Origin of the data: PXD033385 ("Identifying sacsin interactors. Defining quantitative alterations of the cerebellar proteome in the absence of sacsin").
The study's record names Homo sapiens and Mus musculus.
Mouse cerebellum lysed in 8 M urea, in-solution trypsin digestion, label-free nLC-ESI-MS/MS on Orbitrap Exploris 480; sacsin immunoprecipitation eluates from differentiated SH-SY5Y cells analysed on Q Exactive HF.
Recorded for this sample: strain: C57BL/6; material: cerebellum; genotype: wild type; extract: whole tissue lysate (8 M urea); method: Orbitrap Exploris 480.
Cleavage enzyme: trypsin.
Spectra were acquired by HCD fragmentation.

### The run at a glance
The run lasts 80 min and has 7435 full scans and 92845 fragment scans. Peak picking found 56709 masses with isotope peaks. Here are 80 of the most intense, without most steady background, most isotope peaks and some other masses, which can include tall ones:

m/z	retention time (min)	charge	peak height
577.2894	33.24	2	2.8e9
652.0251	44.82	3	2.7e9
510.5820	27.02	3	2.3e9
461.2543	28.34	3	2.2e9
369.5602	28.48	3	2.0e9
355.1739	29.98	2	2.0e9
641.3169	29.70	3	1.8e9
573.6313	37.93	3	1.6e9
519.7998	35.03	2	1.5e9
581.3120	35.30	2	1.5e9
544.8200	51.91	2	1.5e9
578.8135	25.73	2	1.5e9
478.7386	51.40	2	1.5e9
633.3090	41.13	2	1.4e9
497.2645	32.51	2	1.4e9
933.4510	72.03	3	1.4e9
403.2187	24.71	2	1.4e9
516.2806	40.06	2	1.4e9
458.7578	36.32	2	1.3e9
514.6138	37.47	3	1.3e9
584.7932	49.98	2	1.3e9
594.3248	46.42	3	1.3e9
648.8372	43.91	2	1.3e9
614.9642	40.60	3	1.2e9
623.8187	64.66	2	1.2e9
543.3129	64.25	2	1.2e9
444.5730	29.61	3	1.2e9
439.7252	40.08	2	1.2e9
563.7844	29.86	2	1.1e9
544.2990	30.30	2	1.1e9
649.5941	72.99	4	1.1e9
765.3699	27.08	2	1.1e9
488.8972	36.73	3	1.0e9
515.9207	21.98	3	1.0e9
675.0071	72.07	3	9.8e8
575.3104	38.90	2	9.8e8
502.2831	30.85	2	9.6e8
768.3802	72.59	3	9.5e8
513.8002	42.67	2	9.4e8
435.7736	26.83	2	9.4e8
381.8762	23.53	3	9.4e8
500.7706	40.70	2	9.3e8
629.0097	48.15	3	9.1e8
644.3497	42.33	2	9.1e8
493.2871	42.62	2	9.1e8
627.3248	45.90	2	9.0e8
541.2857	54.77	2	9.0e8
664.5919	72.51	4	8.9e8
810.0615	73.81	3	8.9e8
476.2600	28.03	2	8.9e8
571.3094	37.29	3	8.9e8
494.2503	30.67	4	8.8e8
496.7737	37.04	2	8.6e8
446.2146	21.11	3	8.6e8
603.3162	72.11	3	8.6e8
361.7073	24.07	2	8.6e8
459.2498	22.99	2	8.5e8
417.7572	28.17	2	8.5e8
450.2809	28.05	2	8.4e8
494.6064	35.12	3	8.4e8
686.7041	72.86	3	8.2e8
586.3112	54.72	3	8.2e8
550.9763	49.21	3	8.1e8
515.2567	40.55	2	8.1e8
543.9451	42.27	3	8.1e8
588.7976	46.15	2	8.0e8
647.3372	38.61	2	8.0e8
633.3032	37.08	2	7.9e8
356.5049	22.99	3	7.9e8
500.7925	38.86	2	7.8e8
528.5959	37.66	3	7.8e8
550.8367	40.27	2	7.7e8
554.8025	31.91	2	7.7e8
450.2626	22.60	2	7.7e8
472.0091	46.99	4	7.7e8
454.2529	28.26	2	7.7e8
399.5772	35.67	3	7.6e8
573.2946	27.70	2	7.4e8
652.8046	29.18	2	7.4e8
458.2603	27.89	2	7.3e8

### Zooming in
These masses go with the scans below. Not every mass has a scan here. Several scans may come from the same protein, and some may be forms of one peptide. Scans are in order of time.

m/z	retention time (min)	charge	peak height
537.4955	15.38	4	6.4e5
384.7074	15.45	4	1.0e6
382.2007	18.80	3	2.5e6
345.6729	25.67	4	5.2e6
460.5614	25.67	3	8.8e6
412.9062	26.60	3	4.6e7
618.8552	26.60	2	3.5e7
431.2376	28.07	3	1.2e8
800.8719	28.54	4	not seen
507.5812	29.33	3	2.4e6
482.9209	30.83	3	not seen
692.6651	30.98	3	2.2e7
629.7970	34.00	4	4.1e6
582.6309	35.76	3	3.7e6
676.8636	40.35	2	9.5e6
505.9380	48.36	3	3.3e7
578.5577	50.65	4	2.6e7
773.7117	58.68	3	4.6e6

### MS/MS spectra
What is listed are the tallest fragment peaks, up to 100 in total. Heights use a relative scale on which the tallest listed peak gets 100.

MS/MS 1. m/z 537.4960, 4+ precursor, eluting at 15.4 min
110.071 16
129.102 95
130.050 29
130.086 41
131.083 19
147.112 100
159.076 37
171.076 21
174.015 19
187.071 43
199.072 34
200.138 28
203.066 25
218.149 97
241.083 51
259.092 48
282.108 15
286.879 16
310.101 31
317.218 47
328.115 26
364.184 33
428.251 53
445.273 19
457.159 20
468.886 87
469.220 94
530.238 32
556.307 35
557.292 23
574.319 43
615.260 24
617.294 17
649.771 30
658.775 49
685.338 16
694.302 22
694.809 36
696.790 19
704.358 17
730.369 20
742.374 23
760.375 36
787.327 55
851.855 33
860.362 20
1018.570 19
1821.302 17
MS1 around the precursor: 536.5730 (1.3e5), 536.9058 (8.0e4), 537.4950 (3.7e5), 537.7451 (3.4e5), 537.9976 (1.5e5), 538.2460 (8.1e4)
Top candidate: ES(-18.01)EEEEKKEESAGEEQVAK (confidence 15%); ESE(-18.01)EEEKKEESAGEEQVAK (confidence 15%); E(-18.01)SEEEEKKEESAGEEQVAK (confidence 10%); ESEEE(-18.01)EKKEESAGEEQVAK (confidence 10%)
Fragment ions under the best match: 147.112 y1, 218.149 y2, 317.218 y3, 445.273 y4, 574.319 y5, 760.375 y7, 199.072 b2, 328.115 b3, 457.159 b4, 615.260 b10++, 658.775 b11++, 694.302 b12++, 787.327 b14++, 851.855 b15++, 129.102 y1-H2O, 130.086 y1-NH3, 200.138 y2-H2O, 428.251 y4-NH3, 556.307 y5-H2O, 557.292 y5-NH3, 685.338 y6-H2O, 742.374 y7-H2O, 310.101 b3-H2O, 649.771 b11-H2O++, 171.076 a2, 131.083 internal SA-CO, 159.076 internal SA, 187.071 internal GE, 241.083 internal EE-H2O, 259.092 internal EE, 694.809 b12++ 13C

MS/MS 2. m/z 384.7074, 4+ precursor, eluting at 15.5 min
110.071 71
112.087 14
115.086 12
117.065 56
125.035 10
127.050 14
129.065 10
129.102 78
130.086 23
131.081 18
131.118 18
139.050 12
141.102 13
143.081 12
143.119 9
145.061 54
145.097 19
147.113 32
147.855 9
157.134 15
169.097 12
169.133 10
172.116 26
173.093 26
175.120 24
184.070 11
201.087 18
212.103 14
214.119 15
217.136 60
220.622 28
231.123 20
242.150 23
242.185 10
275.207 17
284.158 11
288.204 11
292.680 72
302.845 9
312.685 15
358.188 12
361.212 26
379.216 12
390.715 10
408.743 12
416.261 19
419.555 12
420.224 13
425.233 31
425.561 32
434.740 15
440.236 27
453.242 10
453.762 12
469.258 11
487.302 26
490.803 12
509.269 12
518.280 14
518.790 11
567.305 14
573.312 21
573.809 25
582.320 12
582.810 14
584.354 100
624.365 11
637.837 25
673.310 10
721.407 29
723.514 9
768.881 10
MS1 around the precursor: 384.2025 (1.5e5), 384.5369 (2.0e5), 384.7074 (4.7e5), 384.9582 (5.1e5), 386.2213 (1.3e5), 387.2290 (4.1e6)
Top candidate: MLQQEGKHPAQLR (confidence 99%)
Fragment ions: 175.120 y1, 288.204 y2, 416.261 y3, 487.302 y4, 584.354 y5, 292.680 y5++, 721.407 y6, 361.212 y6++, 453.762 y8++, 302.845 y8+++, 518.280 y9++, 582.320 y10++, 573.312 y10-H2O++, 573.809 y10-NH3++, 637.837 y11-NH3++, 217.136 a2, 110.071 H immonium, 112.087 R-NH3 immonium

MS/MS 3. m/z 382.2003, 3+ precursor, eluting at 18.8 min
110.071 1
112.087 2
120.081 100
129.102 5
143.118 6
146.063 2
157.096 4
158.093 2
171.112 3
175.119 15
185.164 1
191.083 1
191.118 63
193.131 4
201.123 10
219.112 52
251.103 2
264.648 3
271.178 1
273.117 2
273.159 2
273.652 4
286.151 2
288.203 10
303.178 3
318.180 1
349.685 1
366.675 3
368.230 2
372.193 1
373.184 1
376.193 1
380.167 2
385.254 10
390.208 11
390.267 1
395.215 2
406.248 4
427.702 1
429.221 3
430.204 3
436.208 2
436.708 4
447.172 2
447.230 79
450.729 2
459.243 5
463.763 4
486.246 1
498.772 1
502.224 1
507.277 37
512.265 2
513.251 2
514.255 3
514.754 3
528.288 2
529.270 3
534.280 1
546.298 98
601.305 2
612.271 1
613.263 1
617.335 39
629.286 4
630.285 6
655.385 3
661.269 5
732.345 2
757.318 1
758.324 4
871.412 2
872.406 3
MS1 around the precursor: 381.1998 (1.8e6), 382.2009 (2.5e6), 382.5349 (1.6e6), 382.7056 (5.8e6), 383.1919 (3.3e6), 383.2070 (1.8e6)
Top candidate: MSDRGGGVPLR (confidence 99%)
Fragment ions: 175.119 y1, 288.203 y2, 385.254 y3, 193.131 y3++, 271.178 y5++, 655.385 y7, 406.248 y8++, 463.763 y9++, 507.277 y10++, 661.269 b7, 158.093 y1-NH3, 368.230 y3-NH3, 191.083 a2, 376.193 parent-H2O+++, 112.087 R-NH3 immonium
Probable co-eluting peptide: FAVGSGAR (2+, m/z 382.71): 219.112 b2, 303.178 y3, 318.180 b3, 390.208 y4, 447.230 y5, 546.298 y6, 617.335 y7

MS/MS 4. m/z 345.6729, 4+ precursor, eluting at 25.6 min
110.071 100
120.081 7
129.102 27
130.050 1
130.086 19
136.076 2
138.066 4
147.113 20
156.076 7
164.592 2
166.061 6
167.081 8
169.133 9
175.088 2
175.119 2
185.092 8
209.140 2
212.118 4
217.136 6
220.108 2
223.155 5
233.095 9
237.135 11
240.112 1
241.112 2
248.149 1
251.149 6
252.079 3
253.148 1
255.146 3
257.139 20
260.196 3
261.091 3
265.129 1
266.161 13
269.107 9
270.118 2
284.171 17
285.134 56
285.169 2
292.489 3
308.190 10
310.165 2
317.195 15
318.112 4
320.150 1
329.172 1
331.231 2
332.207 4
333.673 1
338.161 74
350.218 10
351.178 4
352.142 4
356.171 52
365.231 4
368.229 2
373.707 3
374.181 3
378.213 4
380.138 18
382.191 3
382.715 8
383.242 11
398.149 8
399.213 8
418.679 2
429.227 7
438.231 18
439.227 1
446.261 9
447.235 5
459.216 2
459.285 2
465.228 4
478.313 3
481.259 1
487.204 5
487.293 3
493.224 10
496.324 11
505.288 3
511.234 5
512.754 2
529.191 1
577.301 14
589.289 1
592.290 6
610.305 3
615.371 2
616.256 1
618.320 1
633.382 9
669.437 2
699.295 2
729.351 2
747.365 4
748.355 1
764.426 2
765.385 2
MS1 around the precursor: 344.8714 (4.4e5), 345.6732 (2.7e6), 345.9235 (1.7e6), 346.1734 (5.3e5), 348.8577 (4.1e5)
Top candidate: HFAMEMHIVHK (confidence 99%)
Fragment ions: 147.113 y1, 284.171 y2, 383.242 y3, 496.324 y4, 633.382 y5, 317.195 y5++, 764.426 y6, 382.715 y6++, 447.235 y7++, 512.754 y8++, 285.134 b2, 356.171 b3, 616.256 b5, 129.102 y1-H2O, 130.086 y1-NH3, 266.161 y2-H2O, 365.231 y3-H2O, 478.313 y4-H2O, 438.231 y7-H2O++, 338.161 b3-H2O, 257.139 a2, 209.140 internal VH-CO, 223.155 internal HI-CO, 233.095 internal ME-CO, 237.135 internal VH, 241.112 internal MH-CO, 251.149 internal HI, 261.091 internal ME, 269.107 internal MH, 350.218 internal HIV, 380.138 internal EMH-H2O, 382.191 internal MHI, 398.149 internal EMH, 481.259 internal MHIV, 511.234 internal EMHI, 529.191 internal MEMH, 110.071 H immonium, 120.081 F immonium

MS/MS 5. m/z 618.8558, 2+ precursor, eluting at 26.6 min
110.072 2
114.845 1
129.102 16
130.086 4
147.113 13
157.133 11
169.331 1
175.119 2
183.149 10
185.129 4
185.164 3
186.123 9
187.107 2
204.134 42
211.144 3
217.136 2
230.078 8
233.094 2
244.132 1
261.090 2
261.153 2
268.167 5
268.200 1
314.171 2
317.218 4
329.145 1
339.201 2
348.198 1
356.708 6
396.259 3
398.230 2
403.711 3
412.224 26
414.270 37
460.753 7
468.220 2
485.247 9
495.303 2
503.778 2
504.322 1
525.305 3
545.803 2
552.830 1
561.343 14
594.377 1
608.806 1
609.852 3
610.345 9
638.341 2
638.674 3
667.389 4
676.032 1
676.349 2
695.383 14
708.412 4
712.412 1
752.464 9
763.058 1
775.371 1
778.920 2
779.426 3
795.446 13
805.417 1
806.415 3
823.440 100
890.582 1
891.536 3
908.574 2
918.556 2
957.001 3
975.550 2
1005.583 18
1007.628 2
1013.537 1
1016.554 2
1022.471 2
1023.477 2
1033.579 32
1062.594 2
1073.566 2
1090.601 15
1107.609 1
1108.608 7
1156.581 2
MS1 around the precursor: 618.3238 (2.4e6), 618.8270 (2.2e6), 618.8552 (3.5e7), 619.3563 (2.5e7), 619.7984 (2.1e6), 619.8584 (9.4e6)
Top candidate: DNVRPLQPLGK (confidence 99%)
Fragment ions: 147.113 y1, 204.134 y2, 317.218 y3, 414.270 y4, 752.464 y7, 908.574 y8, 1007.628 y9, 504.322 y9++, 561.343 y10++, 230.078 b2, 329.145 b3, 485.247 b4, 695.383 b6, 348.198 b6++, 823.440 b7, 412.224 b7++, 460.753 b8++, 1033.579 b9, 1090.601 b10, 545.803 b10++, 129.102 y1-H2O, 130.086 y1-NH3, 186.123 y2-H2O, 187.107 y2-NH3, 396.259 y4-H2O, 525.305 y5-NH3, 891.536 y8-NH3, 552.830 y10-NH3++, 468.220 b4-NH3, 806.415 b7-NH3, 403.711 b7-NH3++, 1016.554 b9-NH3, 1073.566 b10-NH3, 667.389 a6, 795.446 a7, 1005.583 a9, 609.852 parent-H2O++, 610.345 parent-NH3++, 183.149 internal PL-CO, 211.144 internal PL, 268.167 internal PLG, 339.201 internal PLQ, 495.303 internal RPLQ

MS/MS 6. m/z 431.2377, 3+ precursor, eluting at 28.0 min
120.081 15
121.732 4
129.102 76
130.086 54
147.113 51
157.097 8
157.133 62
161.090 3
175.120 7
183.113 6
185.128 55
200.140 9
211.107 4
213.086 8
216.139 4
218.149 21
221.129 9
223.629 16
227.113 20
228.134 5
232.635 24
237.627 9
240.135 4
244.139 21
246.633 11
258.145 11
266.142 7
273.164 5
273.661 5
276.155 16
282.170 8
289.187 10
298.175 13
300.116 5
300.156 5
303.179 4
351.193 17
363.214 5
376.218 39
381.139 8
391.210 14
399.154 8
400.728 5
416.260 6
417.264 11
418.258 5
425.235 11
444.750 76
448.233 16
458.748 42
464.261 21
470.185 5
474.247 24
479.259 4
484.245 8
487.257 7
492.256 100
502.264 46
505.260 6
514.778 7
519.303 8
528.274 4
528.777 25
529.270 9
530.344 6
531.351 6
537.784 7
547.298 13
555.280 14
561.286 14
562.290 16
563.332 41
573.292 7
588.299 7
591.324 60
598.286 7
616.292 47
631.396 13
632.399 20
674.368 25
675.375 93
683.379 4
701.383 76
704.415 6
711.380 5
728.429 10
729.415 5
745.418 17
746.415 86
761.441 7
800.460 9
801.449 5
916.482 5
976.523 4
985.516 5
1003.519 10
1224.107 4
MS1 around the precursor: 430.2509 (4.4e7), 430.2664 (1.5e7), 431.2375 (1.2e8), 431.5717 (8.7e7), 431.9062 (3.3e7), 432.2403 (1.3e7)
Top candidate: SRFTVLT(-18.01)ESAAK (confidence 90%)
Fragment ions: 147.113 y1, 218.149 y2, 289.187 y3, 376.218 y4, 505.260 y5, 588.299 y6, 701.383 y7, 351.193 y7++, 800.460 y8, 400.728 y8++, 244.139 b2, 391.210 b3, 492.256 b4, 246.633 b4++, 591.324 b5, 704.415 b6, 916.482 b8, 458.748 b8++, 1003.519 b9, 502.264 b9++, 537.784 b10++, 573.292 b11++, 129.102 y1-H2O, 130.086 y1-NH3, 200.140 y2-H2O, 487.257 y5-H2O, 683.379 y7-H2O, 227.113 b2-NH3, 474.247 b4-H2O, 237.627 b4-H2O++, 985.516 b9-H2O, 528.777 b10-H2O++, 529.270 b10-NH3++, 363.214 a3, 464.261 a4, 563.332 a5, 425.235 parent-H2O+++, 213.086 internal T(-18.01)E, 300.116 internal T(-18.01)ES, 120.081 F immonium

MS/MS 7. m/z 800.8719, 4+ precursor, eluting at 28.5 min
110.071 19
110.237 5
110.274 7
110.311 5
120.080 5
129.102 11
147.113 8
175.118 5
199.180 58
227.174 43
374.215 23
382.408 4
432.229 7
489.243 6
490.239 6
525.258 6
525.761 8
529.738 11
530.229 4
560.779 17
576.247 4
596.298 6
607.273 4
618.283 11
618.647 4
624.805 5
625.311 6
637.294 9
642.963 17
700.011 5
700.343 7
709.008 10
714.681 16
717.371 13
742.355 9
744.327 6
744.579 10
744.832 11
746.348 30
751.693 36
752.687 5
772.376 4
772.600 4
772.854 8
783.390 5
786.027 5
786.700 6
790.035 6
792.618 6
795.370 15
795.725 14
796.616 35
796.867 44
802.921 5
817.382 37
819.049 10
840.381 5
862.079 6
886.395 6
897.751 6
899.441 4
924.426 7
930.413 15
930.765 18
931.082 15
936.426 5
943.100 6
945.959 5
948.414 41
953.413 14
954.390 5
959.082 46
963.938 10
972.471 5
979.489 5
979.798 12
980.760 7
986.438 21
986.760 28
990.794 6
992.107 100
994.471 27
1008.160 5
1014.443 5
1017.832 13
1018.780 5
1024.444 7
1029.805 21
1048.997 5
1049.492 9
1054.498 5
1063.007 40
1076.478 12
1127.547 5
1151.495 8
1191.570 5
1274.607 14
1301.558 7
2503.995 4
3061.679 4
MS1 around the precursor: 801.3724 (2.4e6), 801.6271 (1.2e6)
Top candidate: LLVSMC(+57.02)QGNRDERQSVNHQMAQEDAQR (confidence 99%)
Fragment ions: 175.118 y1, 374.215 y3, 489.243 y4, 618.283 y5, 746.348 y6, 817.382 y7, 948.414 y8, 1076.478 y9, 607.273 y10++, 899.441 y15++, 963.938 y16++, 642.963 y16+++, 886.395 y22+++, 959.082 y24+++, 992.107 y25+++, 1029.805 y26+++, 772.600 y26++++, 227.174 b2, 1274.607 b11, 625.311 b16+++, 994.471 b17++, 1063.007 b18++, 709.008 b18+++, 751.693 b19+++, 795.370 b20+++, 819.049 b21+++, 943.100 b24+++, 930.413 y8-H2O, 529.738 y9-H2O++, 530.229 y9-NH3++, 986.438 b9-NH3, 1054.498 b18-NH3++, 199.180 a2, 796.616 parent-NH3++++, 110.071 H immonium, 772.854 y26++++ 13C, 796.867 parent-NH3++++ 13C

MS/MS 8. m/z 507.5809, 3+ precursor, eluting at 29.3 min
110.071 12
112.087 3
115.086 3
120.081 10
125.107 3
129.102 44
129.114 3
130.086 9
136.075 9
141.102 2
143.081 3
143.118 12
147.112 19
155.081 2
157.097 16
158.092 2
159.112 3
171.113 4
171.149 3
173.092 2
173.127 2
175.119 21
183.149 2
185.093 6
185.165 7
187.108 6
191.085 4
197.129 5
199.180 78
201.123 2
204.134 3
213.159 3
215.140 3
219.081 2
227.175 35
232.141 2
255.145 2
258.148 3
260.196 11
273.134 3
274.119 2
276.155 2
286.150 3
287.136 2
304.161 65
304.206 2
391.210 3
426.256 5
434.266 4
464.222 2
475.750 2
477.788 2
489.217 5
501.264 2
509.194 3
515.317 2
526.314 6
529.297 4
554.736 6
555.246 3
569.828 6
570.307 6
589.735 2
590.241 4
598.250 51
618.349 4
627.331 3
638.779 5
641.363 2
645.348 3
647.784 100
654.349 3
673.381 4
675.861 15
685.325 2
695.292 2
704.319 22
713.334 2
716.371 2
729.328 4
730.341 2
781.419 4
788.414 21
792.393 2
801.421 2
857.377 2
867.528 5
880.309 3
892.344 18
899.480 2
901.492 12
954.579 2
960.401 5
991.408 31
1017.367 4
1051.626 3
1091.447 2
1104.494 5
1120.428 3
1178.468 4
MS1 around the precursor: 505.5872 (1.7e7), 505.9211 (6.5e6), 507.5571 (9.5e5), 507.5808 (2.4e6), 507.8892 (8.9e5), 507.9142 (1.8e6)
Top candidate: LLVSMCQGNRDER (confidence 99%)
Fragment ions: 175.119 y1, 304.161 y2, 489.217 y8++, 554.736 y9++, 598.250 y10++, 647.784 y11++, 704.319 y12++, 227.175 b2, 158.092 y1-NH3, 286.150 y2-H2O, 287.136 y2-NH3, 729.328 y6-NH3, 857.377 y7-NH3, 960.401 y8-NH3, 1178.468 y10-NH3, 589.735 y10-NH3++, 638.779 y11-H2O++, 199.180 a2, 159.112 internal VS-CO, 185.165 internal LV-CO, 187.108 internal VS, 191.085 internal SM-CO, 213.159 internal LV, 219.081 internal SM, 112.087 R-NH3 immonium, 129.114 R immonium

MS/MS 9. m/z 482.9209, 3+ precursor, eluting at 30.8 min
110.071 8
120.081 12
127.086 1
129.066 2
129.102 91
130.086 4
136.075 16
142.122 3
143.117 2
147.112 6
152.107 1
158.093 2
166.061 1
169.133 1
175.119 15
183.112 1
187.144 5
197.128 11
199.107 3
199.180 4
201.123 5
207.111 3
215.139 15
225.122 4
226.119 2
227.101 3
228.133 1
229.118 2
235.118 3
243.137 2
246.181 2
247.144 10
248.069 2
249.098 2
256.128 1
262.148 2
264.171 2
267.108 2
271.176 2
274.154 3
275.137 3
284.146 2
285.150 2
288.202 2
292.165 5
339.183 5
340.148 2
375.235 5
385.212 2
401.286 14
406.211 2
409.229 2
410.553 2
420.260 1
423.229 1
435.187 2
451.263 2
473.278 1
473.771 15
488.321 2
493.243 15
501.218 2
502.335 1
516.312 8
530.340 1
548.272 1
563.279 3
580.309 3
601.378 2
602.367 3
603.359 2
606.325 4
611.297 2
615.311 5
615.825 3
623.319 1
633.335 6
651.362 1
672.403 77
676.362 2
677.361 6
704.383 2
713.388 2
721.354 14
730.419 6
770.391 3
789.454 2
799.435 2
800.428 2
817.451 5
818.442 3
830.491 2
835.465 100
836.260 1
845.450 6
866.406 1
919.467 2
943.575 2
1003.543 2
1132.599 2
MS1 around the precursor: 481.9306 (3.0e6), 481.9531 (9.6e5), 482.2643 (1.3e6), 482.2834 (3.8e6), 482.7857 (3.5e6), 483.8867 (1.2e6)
Top candidate: none found

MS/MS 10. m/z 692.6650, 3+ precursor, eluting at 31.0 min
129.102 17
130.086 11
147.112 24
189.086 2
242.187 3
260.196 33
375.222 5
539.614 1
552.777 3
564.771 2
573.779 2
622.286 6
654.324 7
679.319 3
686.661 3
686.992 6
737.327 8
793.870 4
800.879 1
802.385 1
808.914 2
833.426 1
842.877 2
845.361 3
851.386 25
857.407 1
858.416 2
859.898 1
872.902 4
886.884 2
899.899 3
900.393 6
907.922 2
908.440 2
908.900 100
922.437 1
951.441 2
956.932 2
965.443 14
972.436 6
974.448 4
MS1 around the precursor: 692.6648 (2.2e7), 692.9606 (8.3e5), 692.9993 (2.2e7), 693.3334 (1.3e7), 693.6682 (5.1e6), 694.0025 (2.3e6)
Top candidate: DTQDRLQDRDTEIDDLK (confidence 99%)
Fragment ions: 147.112 y1, 260.196 y2, 375.222 y3, 833.426 y7, 552.777 y9++, 808.914 y13++, 654.324 y16+++, 857.407 b7, 972.436 b8, 564.771 b9++, 622.286 b10++, 737.327 b12++, 793.870 b13++, 851.386 b14++, 908.900 b15++, 965.443 b16++, 129.102 y1-H2O, 130.086 y1-NH3, 242.187 y2-H2O, 842.877 b14-NH3++, 899.899 b15-H2O++, 900.393 b15-NH3++, 956.932 b16-NH3++, 189.086 a2, 686.661 parent-H2O+++, 686.992 parent-NH3+++

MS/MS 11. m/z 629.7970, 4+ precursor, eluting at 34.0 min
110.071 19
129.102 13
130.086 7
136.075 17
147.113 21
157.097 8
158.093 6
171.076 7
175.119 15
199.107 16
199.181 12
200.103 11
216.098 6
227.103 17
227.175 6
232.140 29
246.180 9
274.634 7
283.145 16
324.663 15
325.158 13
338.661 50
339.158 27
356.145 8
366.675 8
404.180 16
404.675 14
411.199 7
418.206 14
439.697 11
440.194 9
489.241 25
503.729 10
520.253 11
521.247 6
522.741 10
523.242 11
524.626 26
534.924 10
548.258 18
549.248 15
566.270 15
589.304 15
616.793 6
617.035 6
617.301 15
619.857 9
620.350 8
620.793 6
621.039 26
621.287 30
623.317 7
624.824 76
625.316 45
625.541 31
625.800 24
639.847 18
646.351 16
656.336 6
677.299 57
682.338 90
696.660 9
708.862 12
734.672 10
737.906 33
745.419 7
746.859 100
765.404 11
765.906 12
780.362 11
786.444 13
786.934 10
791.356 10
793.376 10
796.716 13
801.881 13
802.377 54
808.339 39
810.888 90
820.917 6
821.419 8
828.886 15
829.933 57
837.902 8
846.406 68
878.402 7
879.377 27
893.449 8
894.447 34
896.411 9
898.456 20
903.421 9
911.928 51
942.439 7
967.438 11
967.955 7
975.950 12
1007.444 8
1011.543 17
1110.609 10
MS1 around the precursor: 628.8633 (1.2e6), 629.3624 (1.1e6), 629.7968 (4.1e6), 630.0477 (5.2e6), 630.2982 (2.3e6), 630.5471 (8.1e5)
Top candidate: QSVNHQMAQEDAQRLYQAGEGR (confidence 99%)
Fragment ions: 175.119 y1, 232.140 y2, 418.206 y4, 489.241 y5, 617.301 y6, 780.362 y7, 893.449 y8, 589.304 y10++, 624.824 y11++, 682.338 y12++, 746.859 y13++, 810.888 y14++, 846.406 y15++, 911.928 y16++, 975.950 y17++, 696.660 y18+++, 734.672 y19+++, 796.716 y21+++, 216.098 b2, 566.270 b5, 896.411 b8, 158.093 y1-NH3, 801.881 y14-H2O++, 802.377 y14-NH3++, 837.902 y15-NH3++, 903.421 y16-NH3++, 967.438 y17-NH3++, 411.199 b4-H2O, 548.258 b5-H2O, 274.634 b5-H2O++, 677.299 b6-NH3, 338.661 b6-H2O++, 808.339 b7-NH3, 404.180 b7-H2O++, 404.675 b7-NH3++, 879.377 b8-NH3, 439.697 b8-H2O++, 440.194 b8-NH3++, 1007.444 b9-NH3, 503.729 b9-H2O++, 625.541 parent-NH3++++, 200.103 internal AQ, 110.071 H immonium, 136.075 Y immonium

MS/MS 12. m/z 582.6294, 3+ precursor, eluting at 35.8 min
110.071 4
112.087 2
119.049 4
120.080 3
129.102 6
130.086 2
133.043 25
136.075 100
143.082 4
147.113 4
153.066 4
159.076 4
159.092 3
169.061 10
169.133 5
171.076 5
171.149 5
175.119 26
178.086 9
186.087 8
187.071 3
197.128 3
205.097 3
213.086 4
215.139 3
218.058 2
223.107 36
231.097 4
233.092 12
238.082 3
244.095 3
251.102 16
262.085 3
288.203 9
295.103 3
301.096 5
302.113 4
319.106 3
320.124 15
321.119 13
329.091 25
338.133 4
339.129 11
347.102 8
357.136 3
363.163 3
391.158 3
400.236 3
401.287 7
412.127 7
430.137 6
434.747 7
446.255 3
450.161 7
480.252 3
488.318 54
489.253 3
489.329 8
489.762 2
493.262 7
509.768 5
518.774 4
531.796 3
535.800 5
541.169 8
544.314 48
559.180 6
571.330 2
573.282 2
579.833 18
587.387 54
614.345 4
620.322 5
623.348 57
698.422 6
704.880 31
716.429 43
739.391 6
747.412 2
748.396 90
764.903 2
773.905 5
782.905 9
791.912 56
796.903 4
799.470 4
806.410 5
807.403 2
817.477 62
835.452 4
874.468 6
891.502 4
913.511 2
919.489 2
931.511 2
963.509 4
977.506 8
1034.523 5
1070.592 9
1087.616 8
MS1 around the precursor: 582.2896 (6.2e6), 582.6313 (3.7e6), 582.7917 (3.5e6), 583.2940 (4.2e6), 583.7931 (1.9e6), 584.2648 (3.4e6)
Top candidate: YSSYSAPVSSSLSVRR (confidence 99%)
Fragment ions: 175.119 y1, 891.502 y8, 446.255 y8++, 1087.616 y10, 544.314 y10++, 579.833 y11++, 623.348 y12++, 704.880 y13++, 748.396 y14++, 791.912 y15++, 251.102 b2, 338.133 b3, 874.468 y8-NH3, 1070.592 y10-NH3, 535.800 y10-NH3++, 614.345 y12-H2O++, 739.391 y14-H2O++, 782.905 y15-H2O++, 233.092 b2-H2O, 320.124 b3-H2O, 223.107 a2, 159.076 internal SA, 169.133 internal PV-CO, 197.128 internal PV, 112.087 R-NH3 immonium, 136.075 Y immonium

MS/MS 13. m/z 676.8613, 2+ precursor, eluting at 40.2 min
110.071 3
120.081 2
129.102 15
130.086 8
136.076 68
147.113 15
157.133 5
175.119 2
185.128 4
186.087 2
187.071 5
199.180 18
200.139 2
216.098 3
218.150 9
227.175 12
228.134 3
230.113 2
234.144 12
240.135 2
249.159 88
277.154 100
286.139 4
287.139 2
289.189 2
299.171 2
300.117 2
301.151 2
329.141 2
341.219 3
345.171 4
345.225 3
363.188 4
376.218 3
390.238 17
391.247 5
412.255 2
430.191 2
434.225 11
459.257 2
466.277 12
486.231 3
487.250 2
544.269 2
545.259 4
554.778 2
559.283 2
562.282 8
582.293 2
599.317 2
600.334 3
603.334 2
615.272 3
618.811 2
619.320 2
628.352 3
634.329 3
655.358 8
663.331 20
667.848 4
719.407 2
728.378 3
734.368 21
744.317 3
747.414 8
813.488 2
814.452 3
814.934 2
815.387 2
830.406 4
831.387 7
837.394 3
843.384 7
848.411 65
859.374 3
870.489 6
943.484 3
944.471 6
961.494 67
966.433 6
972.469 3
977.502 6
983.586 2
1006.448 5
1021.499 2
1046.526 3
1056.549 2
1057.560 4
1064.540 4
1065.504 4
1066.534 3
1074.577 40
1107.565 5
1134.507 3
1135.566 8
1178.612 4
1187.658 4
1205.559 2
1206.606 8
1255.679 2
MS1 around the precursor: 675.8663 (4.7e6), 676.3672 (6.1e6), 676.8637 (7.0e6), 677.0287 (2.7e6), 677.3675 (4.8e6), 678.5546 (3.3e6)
Top candidate: no reliable match

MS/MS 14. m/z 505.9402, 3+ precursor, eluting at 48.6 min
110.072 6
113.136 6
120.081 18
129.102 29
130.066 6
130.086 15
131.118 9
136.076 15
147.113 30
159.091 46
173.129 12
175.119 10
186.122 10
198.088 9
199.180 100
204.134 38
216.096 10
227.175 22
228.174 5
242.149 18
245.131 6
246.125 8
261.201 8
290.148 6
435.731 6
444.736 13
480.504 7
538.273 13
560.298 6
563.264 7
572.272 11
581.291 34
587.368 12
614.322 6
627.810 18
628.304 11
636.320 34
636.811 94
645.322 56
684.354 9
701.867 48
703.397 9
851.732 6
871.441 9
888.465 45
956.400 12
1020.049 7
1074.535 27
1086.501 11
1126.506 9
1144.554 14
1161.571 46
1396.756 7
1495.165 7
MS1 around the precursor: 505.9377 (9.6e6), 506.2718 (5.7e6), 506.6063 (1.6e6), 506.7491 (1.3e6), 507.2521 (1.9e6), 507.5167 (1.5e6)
Top candidate: IIQSWWDRNLGK (confidence 99%)
Fragment ions: 147.113 y1, 204.134 y2, 587.368 y5, 888.465 y7, 444.736 y7++, 1074.535 y8, 1161.571 y9, 581.291 y9++, 645.322 y10++, 701.867 y11++, 227.175 b2, 129.102 y1-H2O, 130.086 y1-NH3, 186.122 y2-H2O, 871.441 y7-NH3, 435.731 y7-H2O++, 1144.554 y9-NH3, 636.320 y10-H2O++, 636.811 y10-NH3++, 199.180 a2, 198.088 internal QS-H2O, 216.096 internal QS, 242.149 internal IQ, 159.091 W immonium

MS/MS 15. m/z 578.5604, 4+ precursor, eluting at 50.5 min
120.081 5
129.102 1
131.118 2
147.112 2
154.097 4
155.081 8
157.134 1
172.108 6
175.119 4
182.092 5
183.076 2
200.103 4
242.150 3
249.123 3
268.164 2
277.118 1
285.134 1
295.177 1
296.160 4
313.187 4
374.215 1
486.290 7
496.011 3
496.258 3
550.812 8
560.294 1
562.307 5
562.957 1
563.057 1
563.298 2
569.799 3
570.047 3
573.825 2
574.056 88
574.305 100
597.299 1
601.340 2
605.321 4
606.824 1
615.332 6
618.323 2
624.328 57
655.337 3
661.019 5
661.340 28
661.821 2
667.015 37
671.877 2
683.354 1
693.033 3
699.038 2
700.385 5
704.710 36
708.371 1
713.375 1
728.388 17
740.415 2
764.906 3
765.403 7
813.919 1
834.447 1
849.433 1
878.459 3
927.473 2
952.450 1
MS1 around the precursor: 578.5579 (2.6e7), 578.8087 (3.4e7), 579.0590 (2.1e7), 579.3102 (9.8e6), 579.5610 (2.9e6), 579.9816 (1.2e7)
Top candidate: QALQGEREGLEETLRNLQAR (confidence 99%)
Fragment ions: 175.119 y1, 374.215 y3, 601.340 y5, 486.290 y8++, 550.812 y9++, 615.332 y10++, 671.877 y11++, 700.385 y12++, 764.906 y13++, 562.307 y14+++, 605.321 y15+++, 624.328 y16+++, 667.015 y17+++, 704.710 y18+++, 728.388 y19+++, 200.103 b2, 313.187 b3, 740.415 y6-NH3, 606.824 y10-NH3++, 834.447 y14-NH3++, 927.473 y16-NH3++, 182.092 b2-H2O, 183.076 b2-NH3, 295.177 b3-H2O, 296.160 b3-NH3, 765.403 b7-H2O, 952.450 b9-NH3, 597.299 b11-H2O++, 661.821 b12-H2O++, 172.108 a2, 574.056 parent-H2O++++, 574.305 parent-NH3++++, 242.150 internal LQ

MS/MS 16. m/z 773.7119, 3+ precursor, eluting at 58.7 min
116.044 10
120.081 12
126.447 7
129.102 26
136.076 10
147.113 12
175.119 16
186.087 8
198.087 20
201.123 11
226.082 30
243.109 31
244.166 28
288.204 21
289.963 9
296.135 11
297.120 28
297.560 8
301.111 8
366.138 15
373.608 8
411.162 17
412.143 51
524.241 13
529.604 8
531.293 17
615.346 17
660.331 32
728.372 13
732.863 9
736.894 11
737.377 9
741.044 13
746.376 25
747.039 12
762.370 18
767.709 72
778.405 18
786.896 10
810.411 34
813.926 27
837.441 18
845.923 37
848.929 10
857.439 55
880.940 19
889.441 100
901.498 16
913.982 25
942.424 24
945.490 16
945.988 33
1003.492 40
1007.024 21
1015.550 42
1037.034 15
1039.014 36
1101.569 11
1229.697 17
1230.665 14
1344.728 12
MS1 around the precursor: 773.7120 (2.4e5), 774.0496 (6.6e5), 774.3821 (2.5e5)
Top candidate: QNADISAM(+15.99)QDTINKLENELR (confidence 99%)
Fragment ions: 175.119 y1, 288.204 y2, 531.293 y4, 660.331 y5, 901.498 y7, 1015.550 y8, 1229.697 y10, 615.346 y10++, 1344.728 y11, 736.894 y12++, 810.411 y13++, 845.923 y14++, 889.441 y15++, 945.988 y16++, 1003.492 y17++, 1039.014 y18++, 243.109 b2, 728.372 y12-NH3++, 778.405 y13-CH4SO++, 813.926 y14-CH4SO++, 857.439 y15-CH4SO++, 880.940 y15-NH3++, 913.982 y16-CH4SO++, 1007.024 y18-CH4SO++, 226.082 b2-NH3, 296.135 b3-H2O, 297.120 b3-NH3, 411.162 b4-H2O, 412.143 b4-NH3, 524.241 b5-H2O, 767.709 parent-H2O+++, 186.087 internal NA, 201.123 internal IS

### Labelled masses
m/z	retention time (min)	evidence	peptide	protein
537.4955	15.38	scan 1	ES(-18.01)EEEEKKEESAGEEQVAK (only a guess)	Nefl, if the peptide is right
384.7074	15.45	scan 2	MLQQEGKHPAQLR	Pycr3
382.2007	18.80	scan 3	MSDRGGGVPLR	Pdk2 (or a close relative)
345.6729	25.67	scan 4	HFAMEMHIVHK	Ca4
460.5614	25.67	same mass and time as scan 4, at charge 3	HFAMEMHIVHK	Ca4
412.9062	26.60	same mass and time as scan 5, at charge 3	DNVRPLQPLGK	Ca4
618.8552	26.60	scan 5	DNVRPLQPLGK	Ca4
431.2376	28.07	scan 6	SRFTVLT(-18.01)ESAAK	Nefl
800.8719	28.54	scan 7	LLVSMC(+57.02)QGNRDERQSVNHQMAQEDAQR	Anxa7
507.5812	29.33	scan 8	LLVSMCQGNRDER	Anxa7
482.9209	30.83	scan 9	unassigned	-
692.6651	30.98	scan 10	DTQDRLQDRDTEIDDLK	Snph
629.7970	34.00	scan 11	QSVNHQMAQEDAQRLYQAGEGR	Anxa7
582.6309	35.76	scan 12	YSSYSAPVSSSLSVRR	Nefl
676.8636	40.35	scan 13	unassigned	-
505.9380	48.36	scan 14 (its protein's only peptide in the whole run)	IIQSWWDRNLGK	Bad (rests on one peptide)
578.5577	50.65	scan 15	QALQGEREGLEETLRNLQAR	Nefl
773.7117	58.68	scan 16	QNADISAM(+15.99)QDTINKLENELR	Nefl

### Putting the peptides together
- Scans 4 and 5: 2 peptides of Carbonic anhydrase 4 (Ca4, Q64444). These scans cover residues 133-143 and 261-271 of its 305 residues.
- Scans 6, 12, 15 and 16: 4 peptides of Neurofilament light polypeptide (Nefl, P08551). These scans cover residues 40-55, 158-177, 283-294 and 341-360 of its 543 residues. Scan 1 may belong here too.
- Scans 7, 8 and 11: 3 peptides of Annexin A7 (Anxa7, Q07076). These scans cover residues 297-331 of its 463 residues.